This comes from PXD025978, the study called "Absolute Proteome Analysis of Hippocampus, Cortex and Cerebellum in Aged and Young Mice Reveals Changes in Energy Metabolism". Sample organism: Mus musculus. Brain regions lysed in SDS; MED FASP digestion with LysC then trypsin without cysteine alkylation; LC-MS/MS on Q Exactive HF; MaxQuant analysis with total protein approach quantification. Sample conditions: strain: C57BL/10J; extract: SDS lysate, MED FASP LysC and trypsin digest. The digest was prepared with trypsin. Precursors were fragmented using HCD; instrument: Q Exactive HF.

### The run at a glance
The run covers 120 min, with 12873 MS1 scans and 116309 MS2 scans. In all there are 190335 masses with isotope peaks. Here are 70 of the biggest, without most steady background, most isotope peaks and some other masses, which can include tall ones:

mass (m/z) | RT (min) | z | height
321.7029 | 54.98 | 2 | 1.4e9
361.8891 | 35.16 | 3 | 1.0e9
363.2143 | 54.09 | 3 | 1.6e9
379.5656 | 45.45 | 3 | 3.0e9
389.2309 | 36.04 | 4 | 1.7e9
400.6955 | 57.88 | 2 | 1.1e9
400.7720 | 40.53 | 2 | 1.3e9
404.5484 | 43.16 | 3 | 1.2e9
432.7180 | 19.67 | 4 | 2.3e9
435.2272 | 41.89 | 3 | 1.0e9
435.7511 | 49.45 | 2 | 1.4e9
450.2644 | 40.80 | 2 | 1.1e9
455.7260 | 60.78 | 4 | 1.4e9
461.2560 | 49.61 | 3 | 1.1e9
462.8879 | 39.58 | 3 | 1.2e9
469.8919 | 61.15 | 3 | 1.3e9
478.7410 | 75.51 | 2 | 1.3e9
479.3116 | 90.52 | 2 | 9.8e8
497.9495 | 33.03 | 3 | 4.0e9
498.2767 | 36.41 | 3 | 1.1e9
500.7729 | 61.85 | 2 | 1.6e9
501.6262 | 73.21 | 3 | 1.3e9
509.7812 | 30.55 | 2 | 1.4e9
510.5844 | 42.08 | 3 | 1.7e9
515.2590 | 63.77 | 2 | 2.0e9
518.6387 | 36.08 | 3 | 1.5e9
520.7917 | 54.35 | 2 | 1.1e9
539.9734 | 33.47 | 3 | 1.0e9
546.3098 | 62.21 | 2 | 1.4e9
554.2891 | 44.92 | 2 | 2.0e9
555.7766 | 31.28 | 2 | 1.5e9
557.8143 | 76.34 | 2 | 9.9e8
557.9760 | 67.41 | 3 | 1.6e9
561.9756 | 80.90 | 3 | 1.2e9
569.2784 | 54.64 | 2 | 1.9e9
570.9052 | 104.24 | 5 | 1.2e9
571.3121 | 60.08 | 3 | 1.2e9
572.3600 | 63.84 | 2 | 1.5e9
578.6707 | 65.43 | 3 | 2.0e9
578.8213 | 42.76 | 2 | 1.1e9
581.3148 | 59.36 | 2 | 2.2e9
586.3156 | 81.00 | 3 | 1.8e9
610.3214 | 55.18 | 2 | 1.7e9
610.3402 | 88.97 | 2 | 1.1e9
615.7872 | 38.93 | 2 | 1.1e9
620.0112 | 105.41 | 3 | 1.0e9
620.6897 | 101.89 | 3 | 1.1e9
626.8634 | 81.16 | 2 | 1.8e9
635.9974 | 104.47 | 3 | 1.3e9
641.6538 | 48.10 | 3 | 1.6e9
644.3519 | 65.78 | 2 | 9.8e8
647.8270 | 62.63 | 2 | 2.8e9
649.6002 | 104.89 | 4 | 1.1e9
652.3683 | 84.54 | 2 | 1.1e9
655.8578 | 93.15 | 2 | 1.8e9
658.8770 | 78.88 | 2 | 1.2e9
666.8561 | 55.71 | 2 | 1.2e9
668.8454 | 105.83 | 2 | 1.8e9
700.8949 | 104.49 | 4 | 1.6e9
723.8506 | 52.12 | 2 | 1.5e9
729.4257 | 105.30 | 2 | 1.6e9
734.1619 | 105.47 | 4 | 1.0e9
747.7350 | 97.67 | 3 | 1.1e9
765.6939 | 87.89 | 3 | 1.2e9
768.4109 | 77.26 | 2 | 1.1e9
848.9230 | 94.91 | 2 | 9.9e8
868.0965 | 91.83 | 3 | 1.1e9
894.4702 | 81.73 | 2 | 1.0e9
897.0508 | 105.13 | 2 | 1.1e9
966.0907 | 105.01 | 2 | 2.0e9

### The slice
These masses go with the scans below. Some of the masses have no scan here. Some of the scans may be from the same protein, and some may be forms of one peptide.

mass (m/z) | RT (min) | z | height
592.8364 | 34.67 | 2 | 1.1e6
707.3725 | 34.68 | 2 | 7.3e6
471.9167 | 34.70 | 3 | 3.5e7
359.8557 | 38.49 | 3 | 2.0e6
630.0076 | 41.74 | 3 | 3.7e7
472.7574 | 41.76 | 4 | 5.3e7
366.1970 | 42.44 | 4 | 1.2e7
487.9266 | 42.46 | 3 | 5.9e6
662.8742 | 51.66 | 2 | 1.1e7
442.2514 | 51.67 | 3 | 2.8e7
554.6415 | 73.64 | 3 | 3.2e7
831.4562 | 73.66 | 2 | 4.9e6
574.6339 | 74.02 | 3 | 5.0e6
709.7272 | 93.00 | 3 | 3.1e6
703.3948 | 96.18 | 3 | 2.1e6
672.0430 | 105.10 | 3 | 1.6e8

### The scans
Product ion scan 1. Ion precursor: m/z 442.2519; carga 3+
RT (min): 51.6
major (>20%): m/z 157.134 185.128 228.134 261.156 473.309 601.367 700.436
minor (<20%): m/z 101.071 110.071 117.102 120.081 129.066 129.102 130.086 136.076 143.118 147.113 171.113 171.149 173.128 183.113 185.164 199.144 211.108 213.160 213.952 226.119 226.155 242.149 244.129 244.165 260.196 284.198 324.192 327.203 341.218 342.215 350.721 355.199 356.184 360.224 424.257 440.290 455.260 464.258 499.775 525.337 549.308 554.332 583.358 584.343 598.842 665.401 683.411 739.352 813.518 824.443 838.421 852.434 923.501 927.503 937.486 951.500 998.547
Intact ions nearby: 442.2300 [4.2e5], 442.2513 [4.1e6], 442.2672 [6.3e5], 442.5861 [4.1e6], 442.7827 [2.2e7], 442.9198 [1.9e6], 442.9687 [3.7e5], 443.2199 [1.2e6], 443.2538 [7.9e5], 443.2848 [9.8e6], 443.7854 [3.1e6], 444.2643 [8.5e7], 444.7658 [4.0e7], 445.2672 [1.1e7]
Leading candidate: GAVVAGSRGYFLK, probability 0.99
Source protein: Serine--tRNA ligase, cytoplasmic (Sars1, P26638)
Interpreted peaks: 147.113 -> y1; 260.196 -> y2; 927.503 -> y8; 464.258 -> y8 2+; 998.547 -> y9; 499.775 -> y9 2+; 549.308 -> y10 2+; 598.842 -> y11 2+; 129.066 -> b2; 228.134 -> b3; 327.203 -> b4; 455.260 -> b6; 129.102 -> y1-H2O; 130.086 -> y1-NH3; 101.071 -> a2; 341.218 -> internal AVVA; 120.081 -> imm(F); 136.076 -> imm(Y)

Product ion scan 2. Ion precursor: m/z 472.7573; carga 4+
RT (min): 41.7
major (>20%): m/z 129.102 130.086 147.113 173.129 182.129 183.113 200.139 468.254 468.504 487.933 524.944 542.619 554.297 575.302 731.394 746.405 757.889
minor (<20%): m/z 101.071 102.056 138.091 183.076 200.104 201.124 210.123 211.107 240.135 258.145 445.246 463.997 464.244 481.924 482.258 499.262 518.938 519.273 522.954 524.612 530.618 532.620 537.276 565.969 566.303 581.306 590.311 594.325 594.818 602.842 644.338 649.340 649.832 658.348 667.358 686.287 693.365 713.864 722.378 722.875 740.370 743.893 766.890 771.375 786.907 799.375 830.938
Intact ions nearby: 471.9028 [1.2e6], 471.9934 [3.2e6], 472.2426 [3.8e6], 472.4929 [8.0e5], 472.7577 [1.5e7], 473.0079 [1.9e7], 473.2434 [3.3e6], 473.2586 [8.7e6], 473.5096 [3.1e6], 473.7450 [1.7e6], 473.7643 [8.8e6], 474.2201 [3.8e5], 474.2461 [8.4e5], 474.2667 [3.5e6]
Leading candidate: QVAQQEAERARFVVEK, probability 0.90
Source protein: Prohibitin 1 (Phb1, P67778)
Interpreted peaks: 147.113 -> y1; 602.842 -> y10 2+; 445.246 -> y11 3+; 731.394 -> y12 2+; 487.933 -> y12 3+; 530.618 -> y13 3+; 830.938 -> y14 2+; 554.297 -> y14 3+; 581.306 -> b15 3+; 129.102 -> y1-H2O; 130.086 -> y1-NH3; 258.145 -> y2-H2O; 594.325 -> y10-NH3 2+; 722.875 -> y12-NH3 2+; 786.907 -> y13-NH3 2+; 210.123 -> b2-H2O; 211.107 -> b2-NH3; 537.276 -> b5-H2O; 101.071 -> a1; 200.139 -> a2; 468.254 -> precursor-H2O 4+; 468.504 -> precursor-NH3 4+; 200.104 -> internal AQ; 102.056 -> imm(E)

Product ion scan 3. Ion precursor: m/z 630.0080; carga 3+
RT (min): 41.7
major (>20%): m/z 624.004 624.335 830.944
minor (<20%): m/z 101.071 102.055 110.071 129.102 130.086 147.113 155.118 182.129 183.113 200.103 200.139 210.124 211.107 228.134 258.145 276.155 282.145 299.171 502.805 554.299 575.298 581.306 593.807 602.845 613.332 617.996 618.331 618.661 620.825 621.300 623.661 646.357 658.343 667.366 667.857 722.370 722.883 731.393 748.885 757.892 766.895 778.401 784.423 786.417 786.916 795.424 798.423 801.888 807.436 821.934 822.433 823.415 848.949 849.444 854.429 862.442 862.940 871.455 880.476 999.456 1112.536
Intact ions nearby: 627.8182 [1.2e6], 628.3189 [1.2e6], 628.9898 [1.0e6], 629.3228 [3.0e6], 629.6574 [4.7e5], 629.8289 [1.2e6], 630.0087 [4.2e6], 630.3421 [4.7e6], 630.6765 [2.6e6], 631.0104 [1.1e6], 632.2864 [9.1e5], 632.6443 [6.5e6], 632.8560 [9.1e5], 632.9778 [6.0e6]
Same neutral mass as scan 2, in a different charge state and at about the same time. Recurring here: scan 2's y1, y10 2+, y12 2+, y14 2+ and y14 3+.
Leading candidate: QVAQQEAERARFVVEK, probability 0.99
Source protein: Prohibitin 1 (Phb1, P67778)
Interpreted peaks: 147.113 -> y1; 276.155 -> y2; 502.805 -> y8 2+; 602.845 -> y10 2+; 667.366 -> y11 2+; 731.393 -> y12 2+; 795.424 -> y13 2+; 830.944 -> y14 2+; 554.299 -> y14 3+; 880.476 -> y15 2+; 228.134 -> b2; 299.171 -> b3; 871.455 -> b15 2+; 129.102 -> y1-H2O; 130.086 -> y1-NH3; 258.145 -> y2-H2O; 722.883 -> y12-NH3 2+; 786.417 -> y13-H2O 2+; 786.916 -> y13-NH3 2+; 821.934 -> y14-H2O 2+; 822.433 -> y14-NH3 2+; 210.124 -> b2-H2O; 211.107 -> b2-NH3; 282.145 -> b3-NH3; 748.885 -> b13-NH3 2+; 798.423 -> b14-NH3 2+; 862.442 -> b15-H2O 2+; 862.940 -> b15-NH3 2+; 101.071 -> a1; 200.139 -> a2; 624.004 -> precursor-H2O 3+; 624.335 -> precursor-NH3 3+; 200.103 -> internal AQ; 102.055 -> imm(E)

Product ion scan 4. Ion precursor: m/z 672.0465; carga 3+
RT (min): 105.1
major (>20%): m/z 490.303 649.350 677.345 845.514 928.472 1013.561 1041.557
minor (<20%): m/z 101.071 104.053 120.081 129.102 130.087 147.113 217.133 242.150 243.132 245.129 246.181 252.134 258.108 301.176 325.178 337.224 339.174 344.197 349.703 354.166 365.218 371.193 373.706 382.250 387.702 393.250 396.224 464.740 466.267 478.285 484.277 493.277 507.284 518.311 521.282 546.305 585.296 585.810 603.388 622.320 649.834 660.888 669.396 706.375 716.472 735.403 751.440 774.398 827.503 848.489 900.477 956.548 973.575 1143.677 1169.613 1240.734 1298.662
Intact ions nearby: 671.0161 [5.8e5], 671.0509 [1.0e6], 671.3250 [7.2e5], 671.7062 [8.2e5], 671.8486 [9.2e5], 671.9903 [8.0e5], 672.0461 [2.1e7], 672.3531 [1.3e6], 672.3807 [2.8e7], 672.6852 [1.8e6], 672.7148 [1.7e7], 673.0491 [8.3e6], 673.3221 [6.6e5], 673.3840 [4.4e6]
Leading candidate: LREFMPPGLQELIPFVK, probability 0.99
Source protein: Serine--tRNA ligase, cytoplasmic (Sars1, P26638)
Interpreted peaks: 147.113 -> y1; 246.181 -> y2; 393.250 -> y3; 490.303 -> y4; 603.388 -> y5; 716.472 -> y6; 845.514 -> y7; 973.575 -> y8; 1143.677 -> y10; 1240.734 -> y11; 669.396 -> y12 2+; 546.305 -> b4; 677.345 -> b5; 339.174 -> b5 2+; 774.398 -> b6; 387.702 -> b6 2+; 928.472 -> b8; 464.740 -> b8 2+; 1041.557 -> b9; 521.282 -> b9 2+; 1169.613 -> b10; 1298.662 -> b11; 649.834 -> b11 2+; 706.375 -> b12 2+; 129.102 -> y1-H2O; 130.087 -> y1-NH3; 827.503 -> y7-H2O; 956.548 -> y8-NH3; 478.285 -> y8-H2O 2+; 660.888 -> y12-NH3 2+; 518.311 -> a4; 649.350 -> a5; 900.477 -> a8; 1013.561 -> a9; 217.133 -> internal PF-CO; 242.150 -> internal LQ; 243.132 -> internal EL; 245.129 -> internal PF; 252.134 -> internal PPG; 258.108 -> internal QE; 344.197 -> internal PFV; 365.218 -> internal PPGL; 371.193 -> internal LQE; 396.224 -> internal PGLQ; 484.277 -> internal LQEL; 493.277 -> internal PPGLQ; 622.320 -> internal PPGLQE; 101.071 -> imm(Q); 104.053 -> imm(M); 120.081 -> imm(F)

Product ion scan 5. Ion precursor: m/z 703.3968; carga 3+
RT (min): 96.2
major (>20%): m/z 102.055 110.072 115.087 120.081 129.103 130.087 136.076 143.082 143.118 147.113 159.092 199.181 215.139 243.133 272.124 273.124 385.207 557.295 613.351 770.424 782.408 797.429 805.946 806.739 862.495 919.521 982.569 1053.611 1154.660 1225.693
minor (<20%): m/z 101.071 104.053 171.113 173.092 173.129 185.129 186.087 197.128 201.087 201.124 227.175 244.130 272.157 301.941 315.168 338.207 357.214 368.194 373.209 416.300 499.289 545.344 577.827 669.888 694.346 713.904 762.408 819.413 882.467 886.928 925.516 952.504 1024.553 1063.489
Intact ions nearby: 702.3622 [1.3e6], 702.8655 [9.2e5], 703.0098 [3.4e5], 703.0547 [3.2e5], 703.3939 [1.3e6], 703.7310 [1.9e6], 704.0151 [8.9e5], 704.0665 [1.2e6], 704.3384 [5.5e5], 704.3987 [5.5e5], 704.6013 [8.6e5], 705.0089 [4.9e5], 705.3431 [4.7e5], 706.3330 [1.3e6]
Leading candidate: AAELIANSLATAGD(-18.01)GLIELRK, probability 0.80
Source protein: Prohibitin 1 (Phb1, P67778), if the peptide is right
Interpreted peaks: 147.113 -> y1; 416.300 -> y3; 545.344 -> y4; 982.569 -> y9; 1053.611 -> y10; 1154.660 -> y11; 577.827 -> y11 2+; 1225.693 -> y12; 613.351 -> y12 2+; 669.888 -> y13 2+; 770.424 -> y15 2+; 805.946 -> y16 2+; 862.495 -> y17 2+; 143.082 -> b2; 272.124 -> b3; 385.207 -> b4; 129.103 -> y1-H2O; 130.087 -> y1-NH3; 797.429 -> y16-NH3 2+; 115.087 -> a2; 244.130 -> a3; 357.214 -> a4; 143.118 -> internal GL-CO; 171.113 -> internal GL; 173.092 -> internal AT; 173.129 -> internal SL-CO; 185.129 -> internal IA; 186.087 -> internal AN; 199.181 -> internal LI-CO; 201.087 -> internal AE; 201.124 -> internal SL; 215.139 -> internal EL-CO; 227.175 -> internal LI; 243.133 -> internal EL; 315.168 -> internal NSL; 373.209 -> internal SLAT; 102.055 -> imm(E)

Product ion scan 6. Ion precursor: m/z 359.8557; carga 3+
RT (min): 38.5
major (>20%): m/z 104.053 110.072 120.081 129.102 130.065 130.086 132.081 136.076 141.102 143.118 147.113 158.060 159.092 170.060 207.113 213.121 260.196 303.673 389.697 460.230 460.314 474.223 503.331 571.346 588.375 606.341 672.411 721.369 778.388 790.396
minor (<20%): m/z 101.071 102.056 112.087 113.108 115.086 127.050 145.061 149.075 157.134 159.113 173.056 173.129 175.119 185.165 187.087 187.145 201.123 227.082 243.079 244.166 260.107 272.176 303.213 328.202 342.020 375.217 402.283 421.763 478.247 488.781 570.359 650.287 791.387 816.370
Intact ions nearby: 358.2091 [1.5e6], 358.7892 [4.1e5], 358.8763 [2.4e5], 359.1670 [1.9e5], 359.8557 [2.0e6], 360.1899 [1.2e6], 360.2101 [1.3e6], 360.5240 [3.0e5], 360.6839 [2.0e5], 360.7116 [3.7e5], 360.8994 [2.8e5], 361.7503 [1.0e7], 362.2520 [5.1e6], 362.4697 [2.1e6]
Leading candidate: IWGDCTVRK, probability 0.99
Source protein: Serine--tRNA ligase, cytoplasmic (Sars1, P26638)
Interpreted peaks: 147.113 -> y1; 303.213 -> y2; 402.283 -> y3; 503.331 -> y4; 606.341 -> y5; 303.673 -> y5 2+; 721.369 -> y6; 778.388 -> y7; 389.697 -> y7 2+; 129.102 -> y1-H2O; 130.086 -> y1-NH3; 474.223 -> y8-NH3 2+; 272.176 -> a2; 112.087 -> imm(R-NH3); 159.092 -> imm(W)

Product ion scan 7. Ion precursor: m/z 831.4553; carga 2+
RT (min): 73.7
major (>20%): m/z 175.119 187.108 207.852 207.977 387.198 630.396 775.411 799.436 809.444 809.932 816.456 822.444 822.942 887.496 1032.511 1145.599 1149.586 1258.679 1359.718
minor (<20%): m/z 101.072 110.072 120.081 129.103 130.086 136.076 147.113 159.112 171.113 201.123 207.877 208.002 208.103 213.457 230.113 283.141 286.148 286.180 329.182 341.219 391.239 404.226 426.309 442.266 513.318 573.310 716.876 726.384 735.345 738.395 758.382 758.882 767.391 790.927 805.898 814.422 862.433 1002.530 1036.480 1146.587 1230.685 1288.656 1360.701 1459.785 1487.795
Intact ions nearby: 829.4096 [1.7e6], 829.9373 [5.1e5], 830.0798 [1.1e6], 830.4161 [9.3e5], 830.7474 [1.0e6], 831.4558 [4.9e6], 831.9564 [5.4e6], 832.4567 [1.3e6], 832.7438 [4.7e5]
Leading candidate: SVVARFDAGELITQR, probability 0.99
Source protein: Prohibitin 1 (Phb1, P67778)
Interpreted peaks: 175.119 -> y1; 404.226 -> y3; 630.396 -> y5; 816.456 -> y7; 887.496 -> y8; 1002.530 -> y9; 1149.586 -> y10; 738.395 -> y13 2+; 187.108 -> b2; 286.180 -> b3; 513.318 -> b5; 775.411 -> b7; 1032.511 -> b10; 1145.599 -> b11; 573.310 -> b11 2+; 1258.679 -> b12; 1359.718 -> b13; 1487.795 -> b14; 286.148 -> y2-NH3; 387.198 -> y3-NH3; 799.436 -> y7-NH3; 1288.656 -> y11-NH3; 758.382 -> b7-NH3; 159.112 -> a2; 1230.685 -> a12; 1459.785 -> a14; 822.444 -> precursor-H2O 2+; 822.942 -> precursor-NH3 2+; 171.113 -> internal VA; 230.113 -> internal TQ; 101.072 -> imm(Q); 120.081 -> imm(F)

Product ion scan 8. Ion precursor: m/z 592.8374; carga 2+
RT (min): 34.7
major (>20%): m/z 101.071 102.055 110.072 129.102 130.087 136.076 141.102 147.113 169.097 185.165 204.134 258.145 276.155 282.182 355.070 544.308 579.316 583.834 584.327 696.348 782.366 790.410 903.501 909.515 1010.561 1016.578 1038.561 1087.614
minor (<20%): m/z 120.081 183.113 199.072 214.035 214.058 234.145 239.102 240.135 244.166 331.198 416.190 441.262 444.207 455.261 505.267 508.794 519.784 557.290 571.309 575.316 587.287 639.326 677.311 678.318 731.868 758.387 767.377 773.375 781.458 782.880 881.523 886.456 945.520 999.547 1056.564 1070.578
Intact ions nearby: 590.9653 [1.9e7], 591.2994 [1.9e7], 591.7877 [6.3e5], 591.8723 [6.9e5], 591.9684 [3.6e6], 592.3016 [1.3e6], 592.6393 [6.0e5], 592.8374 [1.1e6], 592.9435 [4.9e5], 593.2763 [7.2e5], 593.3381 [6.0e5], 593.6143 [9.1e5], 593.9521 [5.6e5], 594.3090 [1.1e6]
Leading candidate: PALIRETQEK, probability 0.99
Source protein: Serine--tRNA ligase, cytoplasmic (Sars1, P26638)
Interpreted peaks: 147.113 -> y1; 276.155 -> y2; 505.267 -> y4; 790.410 -> y6; 903.501 -> y7; 1016.578 -> y8; 508.794 -> y8 2+; 1087.614 -> y9; 544.308 -> y9 2+; 169.097 -> b2; 282.182 -> b3; 781.458 -> b7; 909.515 -> b8; 455.261 -> b8 2+; 1038.561 -> b9; 519.784 -> b9 2+; 129.102 -> y1-H2O; 130.087 -> y1-NH3; 258.145 -> y2-H2O; 773.375 -> y6-NH3; 886.456 -> y7-NH3; 999.547 -> y8-NH3; 1070.578 -> y9-NH3; 141.102 -> a2; 881.523 -> a8; 1010.561 -> a9; 583.834 -> precursor-H2O 2+; 584.327 -> precursor-NH3 2+; 101.071 -> imm(Q); 102.055 -> imm(E)

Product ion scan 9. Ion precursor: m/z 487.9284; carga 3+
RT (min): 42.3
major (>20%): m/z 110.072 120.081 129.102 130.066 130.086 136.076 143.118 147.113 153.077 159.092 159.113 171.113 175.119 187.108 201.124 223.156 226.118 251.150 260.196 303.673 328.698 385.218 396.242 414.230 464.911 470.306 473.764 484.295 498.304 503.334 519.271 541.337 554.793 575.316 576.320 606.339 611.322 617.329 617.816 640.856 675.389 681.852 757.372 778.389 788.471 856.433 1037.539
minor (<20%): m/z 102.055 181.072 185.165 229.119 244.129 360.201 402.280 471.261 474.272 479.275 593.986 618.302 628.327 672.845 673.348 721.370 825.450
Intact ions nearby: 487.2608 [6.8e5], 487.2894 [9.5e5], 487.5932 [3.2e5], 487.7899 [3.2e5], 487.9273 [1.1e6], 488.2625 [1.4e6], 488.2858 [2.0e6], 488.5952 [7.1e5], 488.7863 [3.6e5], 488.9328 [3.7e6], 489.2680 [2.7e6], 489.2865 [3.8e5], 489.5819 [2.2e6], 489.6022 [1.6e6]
Compared with scan 6, this peptide measures about 384.22 Da heavier. The peaks in common include that scan's y1, y3, y4, y5, y5 2+, y6 and y7.
Leading candidate: VERIWGDCTVRK, probability 0.99
Source protein: Serine--tRNA ligase, cytoplasmic (Sars1, P26638)
Interpreted peaks: 147.113 -> y1; 402.280 -> y3; 503.334 -> y4; 606.339 -> y5; 303.673 -> y5 2+; 721.370 -> y6; 778.389 -> y7; 617.329 -> y10 2+; 681.852 -> y11 2+; 229.119 -> b2; 385.218 -> b3; 498.304 -> b4; 856.433 -> b7; 129.102 -> y1-H2O; 130.086 -> y1-NH3; 672.845 -> y11-H2O 2+; 201.124 -> a2; 470.306 -> a4; 102.055 -> imm(E); 159.092 -> imm(W); 673.348 -> y11-H2O 2+ isotope

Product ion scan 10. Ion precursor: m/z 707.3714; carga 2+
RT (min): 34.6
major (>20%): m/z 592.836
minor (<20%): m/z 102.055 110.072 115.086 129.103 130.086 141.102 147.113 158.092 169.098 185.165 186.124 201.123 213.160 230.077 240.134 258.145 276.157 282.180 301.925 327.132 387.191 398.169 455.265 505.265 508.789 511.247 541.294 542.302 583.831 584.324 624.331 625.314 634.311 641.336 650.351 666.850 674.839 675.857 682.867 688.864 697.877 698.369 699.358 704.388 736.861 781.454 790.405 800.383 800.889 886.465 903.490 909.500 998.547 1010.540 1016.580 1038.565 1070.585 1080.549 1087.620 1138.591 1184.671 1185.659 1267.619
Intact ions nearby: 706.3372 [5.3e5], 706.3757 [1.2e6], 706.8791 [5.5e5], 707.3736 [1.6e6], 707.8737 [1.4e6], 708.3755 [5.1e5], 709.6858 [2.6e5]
Compared with scan 8, the neutral mass is about 229.07 Da heavier. The two peak together, so the shorter may have broken off the longer in the ion source. The peaks in common include scan 8's y1, y2, y4, y6, y7, y8, y8 2+ and y9. Shifted by that mass: scan 8's b2 to 398.169 (b5 here), b3 to 511.247 (b6 here), b7 to 1010.540 (b10 here), b8 to 1138.591 (b11 here), b9 to 1267.619 (b12 here).
Leading candidate: GGDPALIRETQEK, probability 0.99
Source protein: Serine--tRNA ligase, cytoplasmic (Sars1, P26638)
Interpreted peaks: 147.113 -> y1; 276.157 -> y2; 505.265 -> y4; 634.311 -> y5; 790.405 -> y6; 903.490 -> y7; 1016.580 -> y8; 508.789 -> y8 2+; 1087.620 -> y9; 1184.671 -> y10; 592.836 -> y10 2+; 650.351 -> y11 2+; 230.077 -> b3; 327.132 -> b4; 398.169 -> b5; 511.247 -> b6; 624.331 -> b7; 1010.540 -> b10; 1138.591 -> b11; 1267.619 -> b12; 129.103 -> y1-H2O; 130.086 -> y1-NH3; 258.145 -> y2-H2O; 387.191 -> y3-NH3; 886.465 -> y7-NH3; 998.547 -> y8-H2O; 1070.585 -> y9-NH3; 583.831 -> y10-H2O 2+; 584.324 -> y10-NH3 2+; 641.336 -> y11-H2O 2+; 625.314 -> b12-H2O 2+; 698.369 -> precursor-H2O 2+; 141.102 -> internal PA-CO; 169.098 -> internal PA; 282.180 -> internal PAL; 102.055 -> imm(E)

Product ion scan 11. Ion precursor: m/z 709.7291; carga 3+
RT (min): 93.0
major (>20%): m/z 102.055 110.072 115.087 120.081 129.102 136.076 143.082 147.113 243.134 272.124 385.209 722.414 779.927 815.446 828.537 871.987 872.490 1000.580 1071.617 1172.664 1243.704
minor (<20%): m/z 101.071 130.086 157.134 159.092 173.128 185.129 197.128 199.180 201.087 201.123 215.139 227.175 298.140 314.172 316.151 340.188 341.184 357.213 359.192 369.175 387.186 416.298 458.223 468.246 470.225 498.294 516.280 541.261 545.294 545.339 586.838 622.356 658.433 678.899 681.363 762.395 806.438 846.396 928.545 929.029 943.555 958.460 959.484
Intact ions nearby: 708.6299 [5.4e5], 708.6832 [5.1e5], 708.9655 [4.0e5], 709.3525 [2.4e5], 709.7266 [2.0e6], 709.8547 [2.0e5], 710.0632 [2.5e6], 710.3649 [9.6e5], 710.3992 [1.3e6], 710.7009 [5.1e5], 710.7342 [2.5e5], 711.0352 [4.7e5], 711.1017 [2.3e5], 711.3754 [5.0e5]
Leading candidate: AAELIAN(+0.98)SLATAGDGLIELRK, probability 0.99
Source protein: Prohibitin 1 (Phb1, P67778)
Interpreted peaks: 147.113 -> y1; 416.298 -> y3; 545.339 -> y4; 828.537 -> y7; 943.555 -> y8; 1000.580 -> y9; 1071.617 -> y10; 1172.664 -> y11; 586.838 -> y11 2+; 1243.704 -> y12; 622.356 -> y12 2+; 678.899 -> y13 2+; 722.414 -> y14 2+; 779.927 -> y15 2+; 815.446 -> y16 2+; 871.987 -> y17 2+; 143.082 -> b2; 272.124 -> b3; 385.209 -> b4; 498.294 -> b5; 129.102 -> y1-H2O; 130.086 -> y1-NH3; 806.438 -> y16-H2O 2+; 115.087 -> a2; 357.213 -> a4; 157.134 -> internal IA-CO; 173.128 -> internal SL-CO; 185.129 -> internal IA; 199.180 -> internal LI-CO; 201.087 -> internal AE; 201.123 -> internal SL; 215.139 -> internal EL-CO; 227.175 -> internal LI; 243.134 -> internal EL; 298.140 -> internal N(+0.98)SL-H2O; 314.172 -> internal AEL; 316.151 -> internal N(+0.98)SL; 387.186 -> internal IAN(+0.98)S; 102.055 -> imm(E); 872.490 -> y17 2+ isotope

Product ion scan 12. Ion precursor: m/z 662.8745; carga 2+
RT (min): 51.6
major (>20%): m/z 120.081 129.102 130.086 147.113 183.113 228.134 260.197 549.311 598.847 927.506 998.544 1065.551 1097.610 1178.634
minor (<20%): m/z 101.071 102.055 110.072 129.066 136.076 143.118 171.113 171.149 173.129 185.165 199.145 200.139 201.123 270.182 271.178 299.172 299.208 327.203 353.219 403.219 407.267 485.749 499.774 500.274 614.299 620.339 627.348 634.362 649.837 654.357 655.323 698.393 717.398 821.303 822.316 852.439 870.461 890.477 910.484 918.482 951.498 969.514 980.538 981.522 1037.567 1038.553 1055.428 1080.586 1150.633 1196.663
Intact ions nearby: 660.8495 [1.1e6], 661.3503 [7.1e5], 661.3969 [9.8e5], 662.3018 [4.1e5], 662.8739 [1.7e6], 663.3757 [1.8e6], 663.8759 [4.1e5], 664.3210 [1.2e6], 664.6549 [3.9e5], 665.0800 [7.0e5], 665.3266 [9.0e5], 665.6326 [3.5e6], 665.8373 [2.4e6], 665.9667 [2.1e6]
The same neutral mass as scan 1, at another charge and at about the same time. The peaks in common include that scan's b4, y1, y2, y8, y9, y9 2+, y10 2+ and y11 2+.
Leading candidate: GAVVAGSRGYFLK, probability 0.99
Source protein: Serine--tRNA ligase, cytoplasmic (Sars1, P26638)
Interpreted peaks: 147.113 -> y1; 260.197 -> y2; 407.267 -> y3; 627.348 -> y5; 927.506 -> y8; 998.544 -> y9; 499.774 -> y9 2+; 1097.610 -> y10; 549.311 -> y10 2+; 598.847 -> y11 2+; 634.362 -> y12 2+; 129.066 -> b2; 228.134 -> b3; 327.203 -> b4; 698.393 -> b8; 918.482 -> b10; 1065.551 -> b11; 1178.634 -> b12; 129.102 -> y1-H2O; 130.086 -> y1-NH3; 910.484 -> y8-NH3; 980.538 -> y9-H2O; 981.522 -> y9-NH3; 1080.586 -> y10-NH3; 101.071 -> a2; 200.139 -> a3; 299.208 -> a4; 1150.633 -> a12; 654.357 -> precursor-NH3 2+; 143.118 -> internal AV-CO; 171.113 -> internal AV; 171.149 -> internal VV-CO; 199.145 -> internal VV; 270.182 -> internal AVV; 120.081 -> imm(F); 136.076 -> imm(Y); 500.274 -> y9 2+ isotope

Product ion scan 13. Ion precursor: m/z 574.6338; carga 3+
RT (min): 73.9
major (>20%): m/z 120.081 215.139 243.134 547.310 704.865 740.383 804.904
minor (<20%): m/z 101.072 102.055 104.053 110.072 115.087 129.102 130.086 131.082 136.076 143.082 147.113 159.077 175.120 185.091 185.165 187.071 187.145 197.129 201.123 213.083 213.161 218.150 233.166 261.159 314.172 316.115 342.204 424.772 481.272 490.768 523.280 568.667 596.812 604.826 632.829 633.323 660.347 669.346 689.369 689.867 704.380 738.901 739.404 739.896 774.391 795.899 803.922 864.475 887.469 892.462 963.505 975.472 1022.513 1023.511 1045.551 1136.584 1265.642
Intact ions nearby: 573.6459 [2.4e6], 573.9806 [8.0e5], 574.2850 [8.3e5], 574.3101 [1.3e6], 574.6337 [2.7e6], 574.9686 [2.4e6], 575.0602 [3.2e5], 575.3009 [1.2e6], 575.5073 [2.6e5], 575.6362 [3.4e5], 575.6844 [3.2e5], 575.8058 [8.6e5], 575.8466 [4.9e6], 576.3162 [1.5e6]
Leading candidate: LEAAEDIAYQLSRSR, probability 0.99
Source protein: Prohibitin 1 (Phb1, P67778)
Interpreted peaks: 175.120 -> y1; 490.768 -> y8 2+; 547.310 -> y9 2+; 604.826 -> y10 2+; 669.346 -> y11 2+; 704.865 -> y12 2+; 740.383 -> y13 2+; 804.904 -> y14 2+; 243.134 -> b2; 314.172 -> b3; 774.391 -> b14 2+; 892.462 -> y7-NH3; 963.505 -> y8-NH3; 795.899 -> y14-H2O 2+; 215.139 -> a2; 115.087 -> internal AA-CO; 143.082 -> internal AA; 201.123 -> internal LS; 316.115 -> internal AED; 101.072 -> imm(Q); 102.055 -> imm(E); 136.076 -> imm(Y)

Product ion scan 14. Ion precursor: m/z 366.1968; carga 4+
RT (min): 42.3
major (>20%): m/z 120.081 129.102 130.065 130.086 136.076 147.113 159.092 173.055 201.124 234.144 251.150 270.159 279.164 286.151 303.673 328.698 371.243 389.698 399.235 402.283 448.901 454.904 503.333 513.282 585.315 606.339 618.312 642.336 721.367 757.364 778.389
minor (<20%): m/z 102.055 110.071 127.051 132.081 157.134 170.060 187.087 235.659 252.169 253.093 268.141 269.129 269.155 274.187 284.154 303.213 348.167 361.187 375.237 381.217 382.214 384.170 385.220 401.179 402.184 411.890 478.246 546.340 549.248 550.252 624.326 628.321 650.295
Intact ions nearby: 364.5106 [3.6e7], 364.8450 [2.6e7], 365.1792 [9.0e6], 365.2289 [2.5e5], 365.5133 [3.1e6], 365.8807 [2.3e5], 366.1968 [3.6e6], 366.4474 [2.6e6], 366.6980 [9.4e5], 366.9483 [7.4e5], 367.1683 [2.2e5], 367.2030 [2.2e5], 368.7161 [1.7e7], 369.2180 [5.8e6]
The same neutral mass as scan 9, at another charge and at about the same time. Shared peaks include scan 9's b3, y1, y3, y4, y5, y5 2+, y6 and y7.
Leading candidate: VERIWGDCTVRK, probability 0.99
Source protein: Serine--tRNA ligase, cytoplasmic (Sars1, P26638)
Interpreted peaks: 147.113 -> y1; 303.213 -> y2; 402.283 -> y3; 503.333 -> y4; 252.169 -> y4 2+; 606.339 -> y5; 303.673 -> y5 2+; 721.367 -> y6; 361.187 -> y6 2+; 778.389 -> y7; 389.698 -> y7 2+; 411.890 -> y10 3+; 454.904 -> y11 3+; 385.220 -> b3; 129.102 -> y1-H2O; 130.086 -> y1-NH3; 201.124 -> a2; 399.235 -> internal ERI; 585.315 -> internal ERIW; 102.055 -> imm(E); 159.092 -> imm(W)

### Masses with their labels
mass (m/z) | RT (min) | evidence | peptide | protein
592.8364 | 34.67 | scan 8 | PALIRETQEK | Sars1
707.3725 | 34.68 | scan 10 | GGDPALIRETQEK | Sars1
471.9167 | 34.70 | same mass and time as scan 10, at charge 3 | GGDPALIRETQEK | Sars1
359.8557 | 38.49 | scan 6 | IWGDCTVRK | Sars1
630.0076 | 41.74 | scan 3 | QVAQQEAERARFVVEK | Phb1
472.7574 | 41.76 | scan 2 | QVAQQEAERARFVVEK | Phb1
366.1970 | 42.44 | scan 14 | VERIWGDCTVRK | Sars1
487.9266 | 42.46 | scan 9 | VERIWGDCTVRK | Sars1
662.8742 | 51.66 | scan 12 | GAVVAGSRGYFLK | Sars1
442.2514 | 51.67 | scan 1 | GAVVAGSRGYFLK | Sars1
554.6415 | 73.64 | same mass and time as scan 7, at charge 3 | SVVARFDAGELITQR | Phb1
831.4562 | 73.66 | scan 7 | SVVARFDAGELITQR | Phb1
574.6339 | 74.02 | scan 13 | LEAAEDIAYQLSRSR | Phb1
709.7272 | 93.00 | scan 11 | AAELIAN(+0.98)SLATAGDGLIELRK | Phb1
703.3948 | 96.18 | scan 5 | AAELIANSLATAGD(-18.01)GLIELRK (uncertain) | Phb1, if the peptide is right
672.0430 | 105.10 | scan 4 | LREFMPPGLQELIPFVK | Sars1

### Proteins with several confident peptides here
- Scans 1, 4, 6, 8, 9, 10, 12 and 14: 6 peptides of Serine--tRNA ligase, cytoplasmic (Sars1, P26638). These scans cover residues 13-25, 155-166, 185-197 and 456-472 of its 512 residues.
- Scans 2, 3, 7, 11 and 13: 4 peptides of Prohibitin 1 (Phb1, P67778). These scans cover residues 129-143, 187-202 and 220-255 of its 272 residues. Scan 5 may belong here too.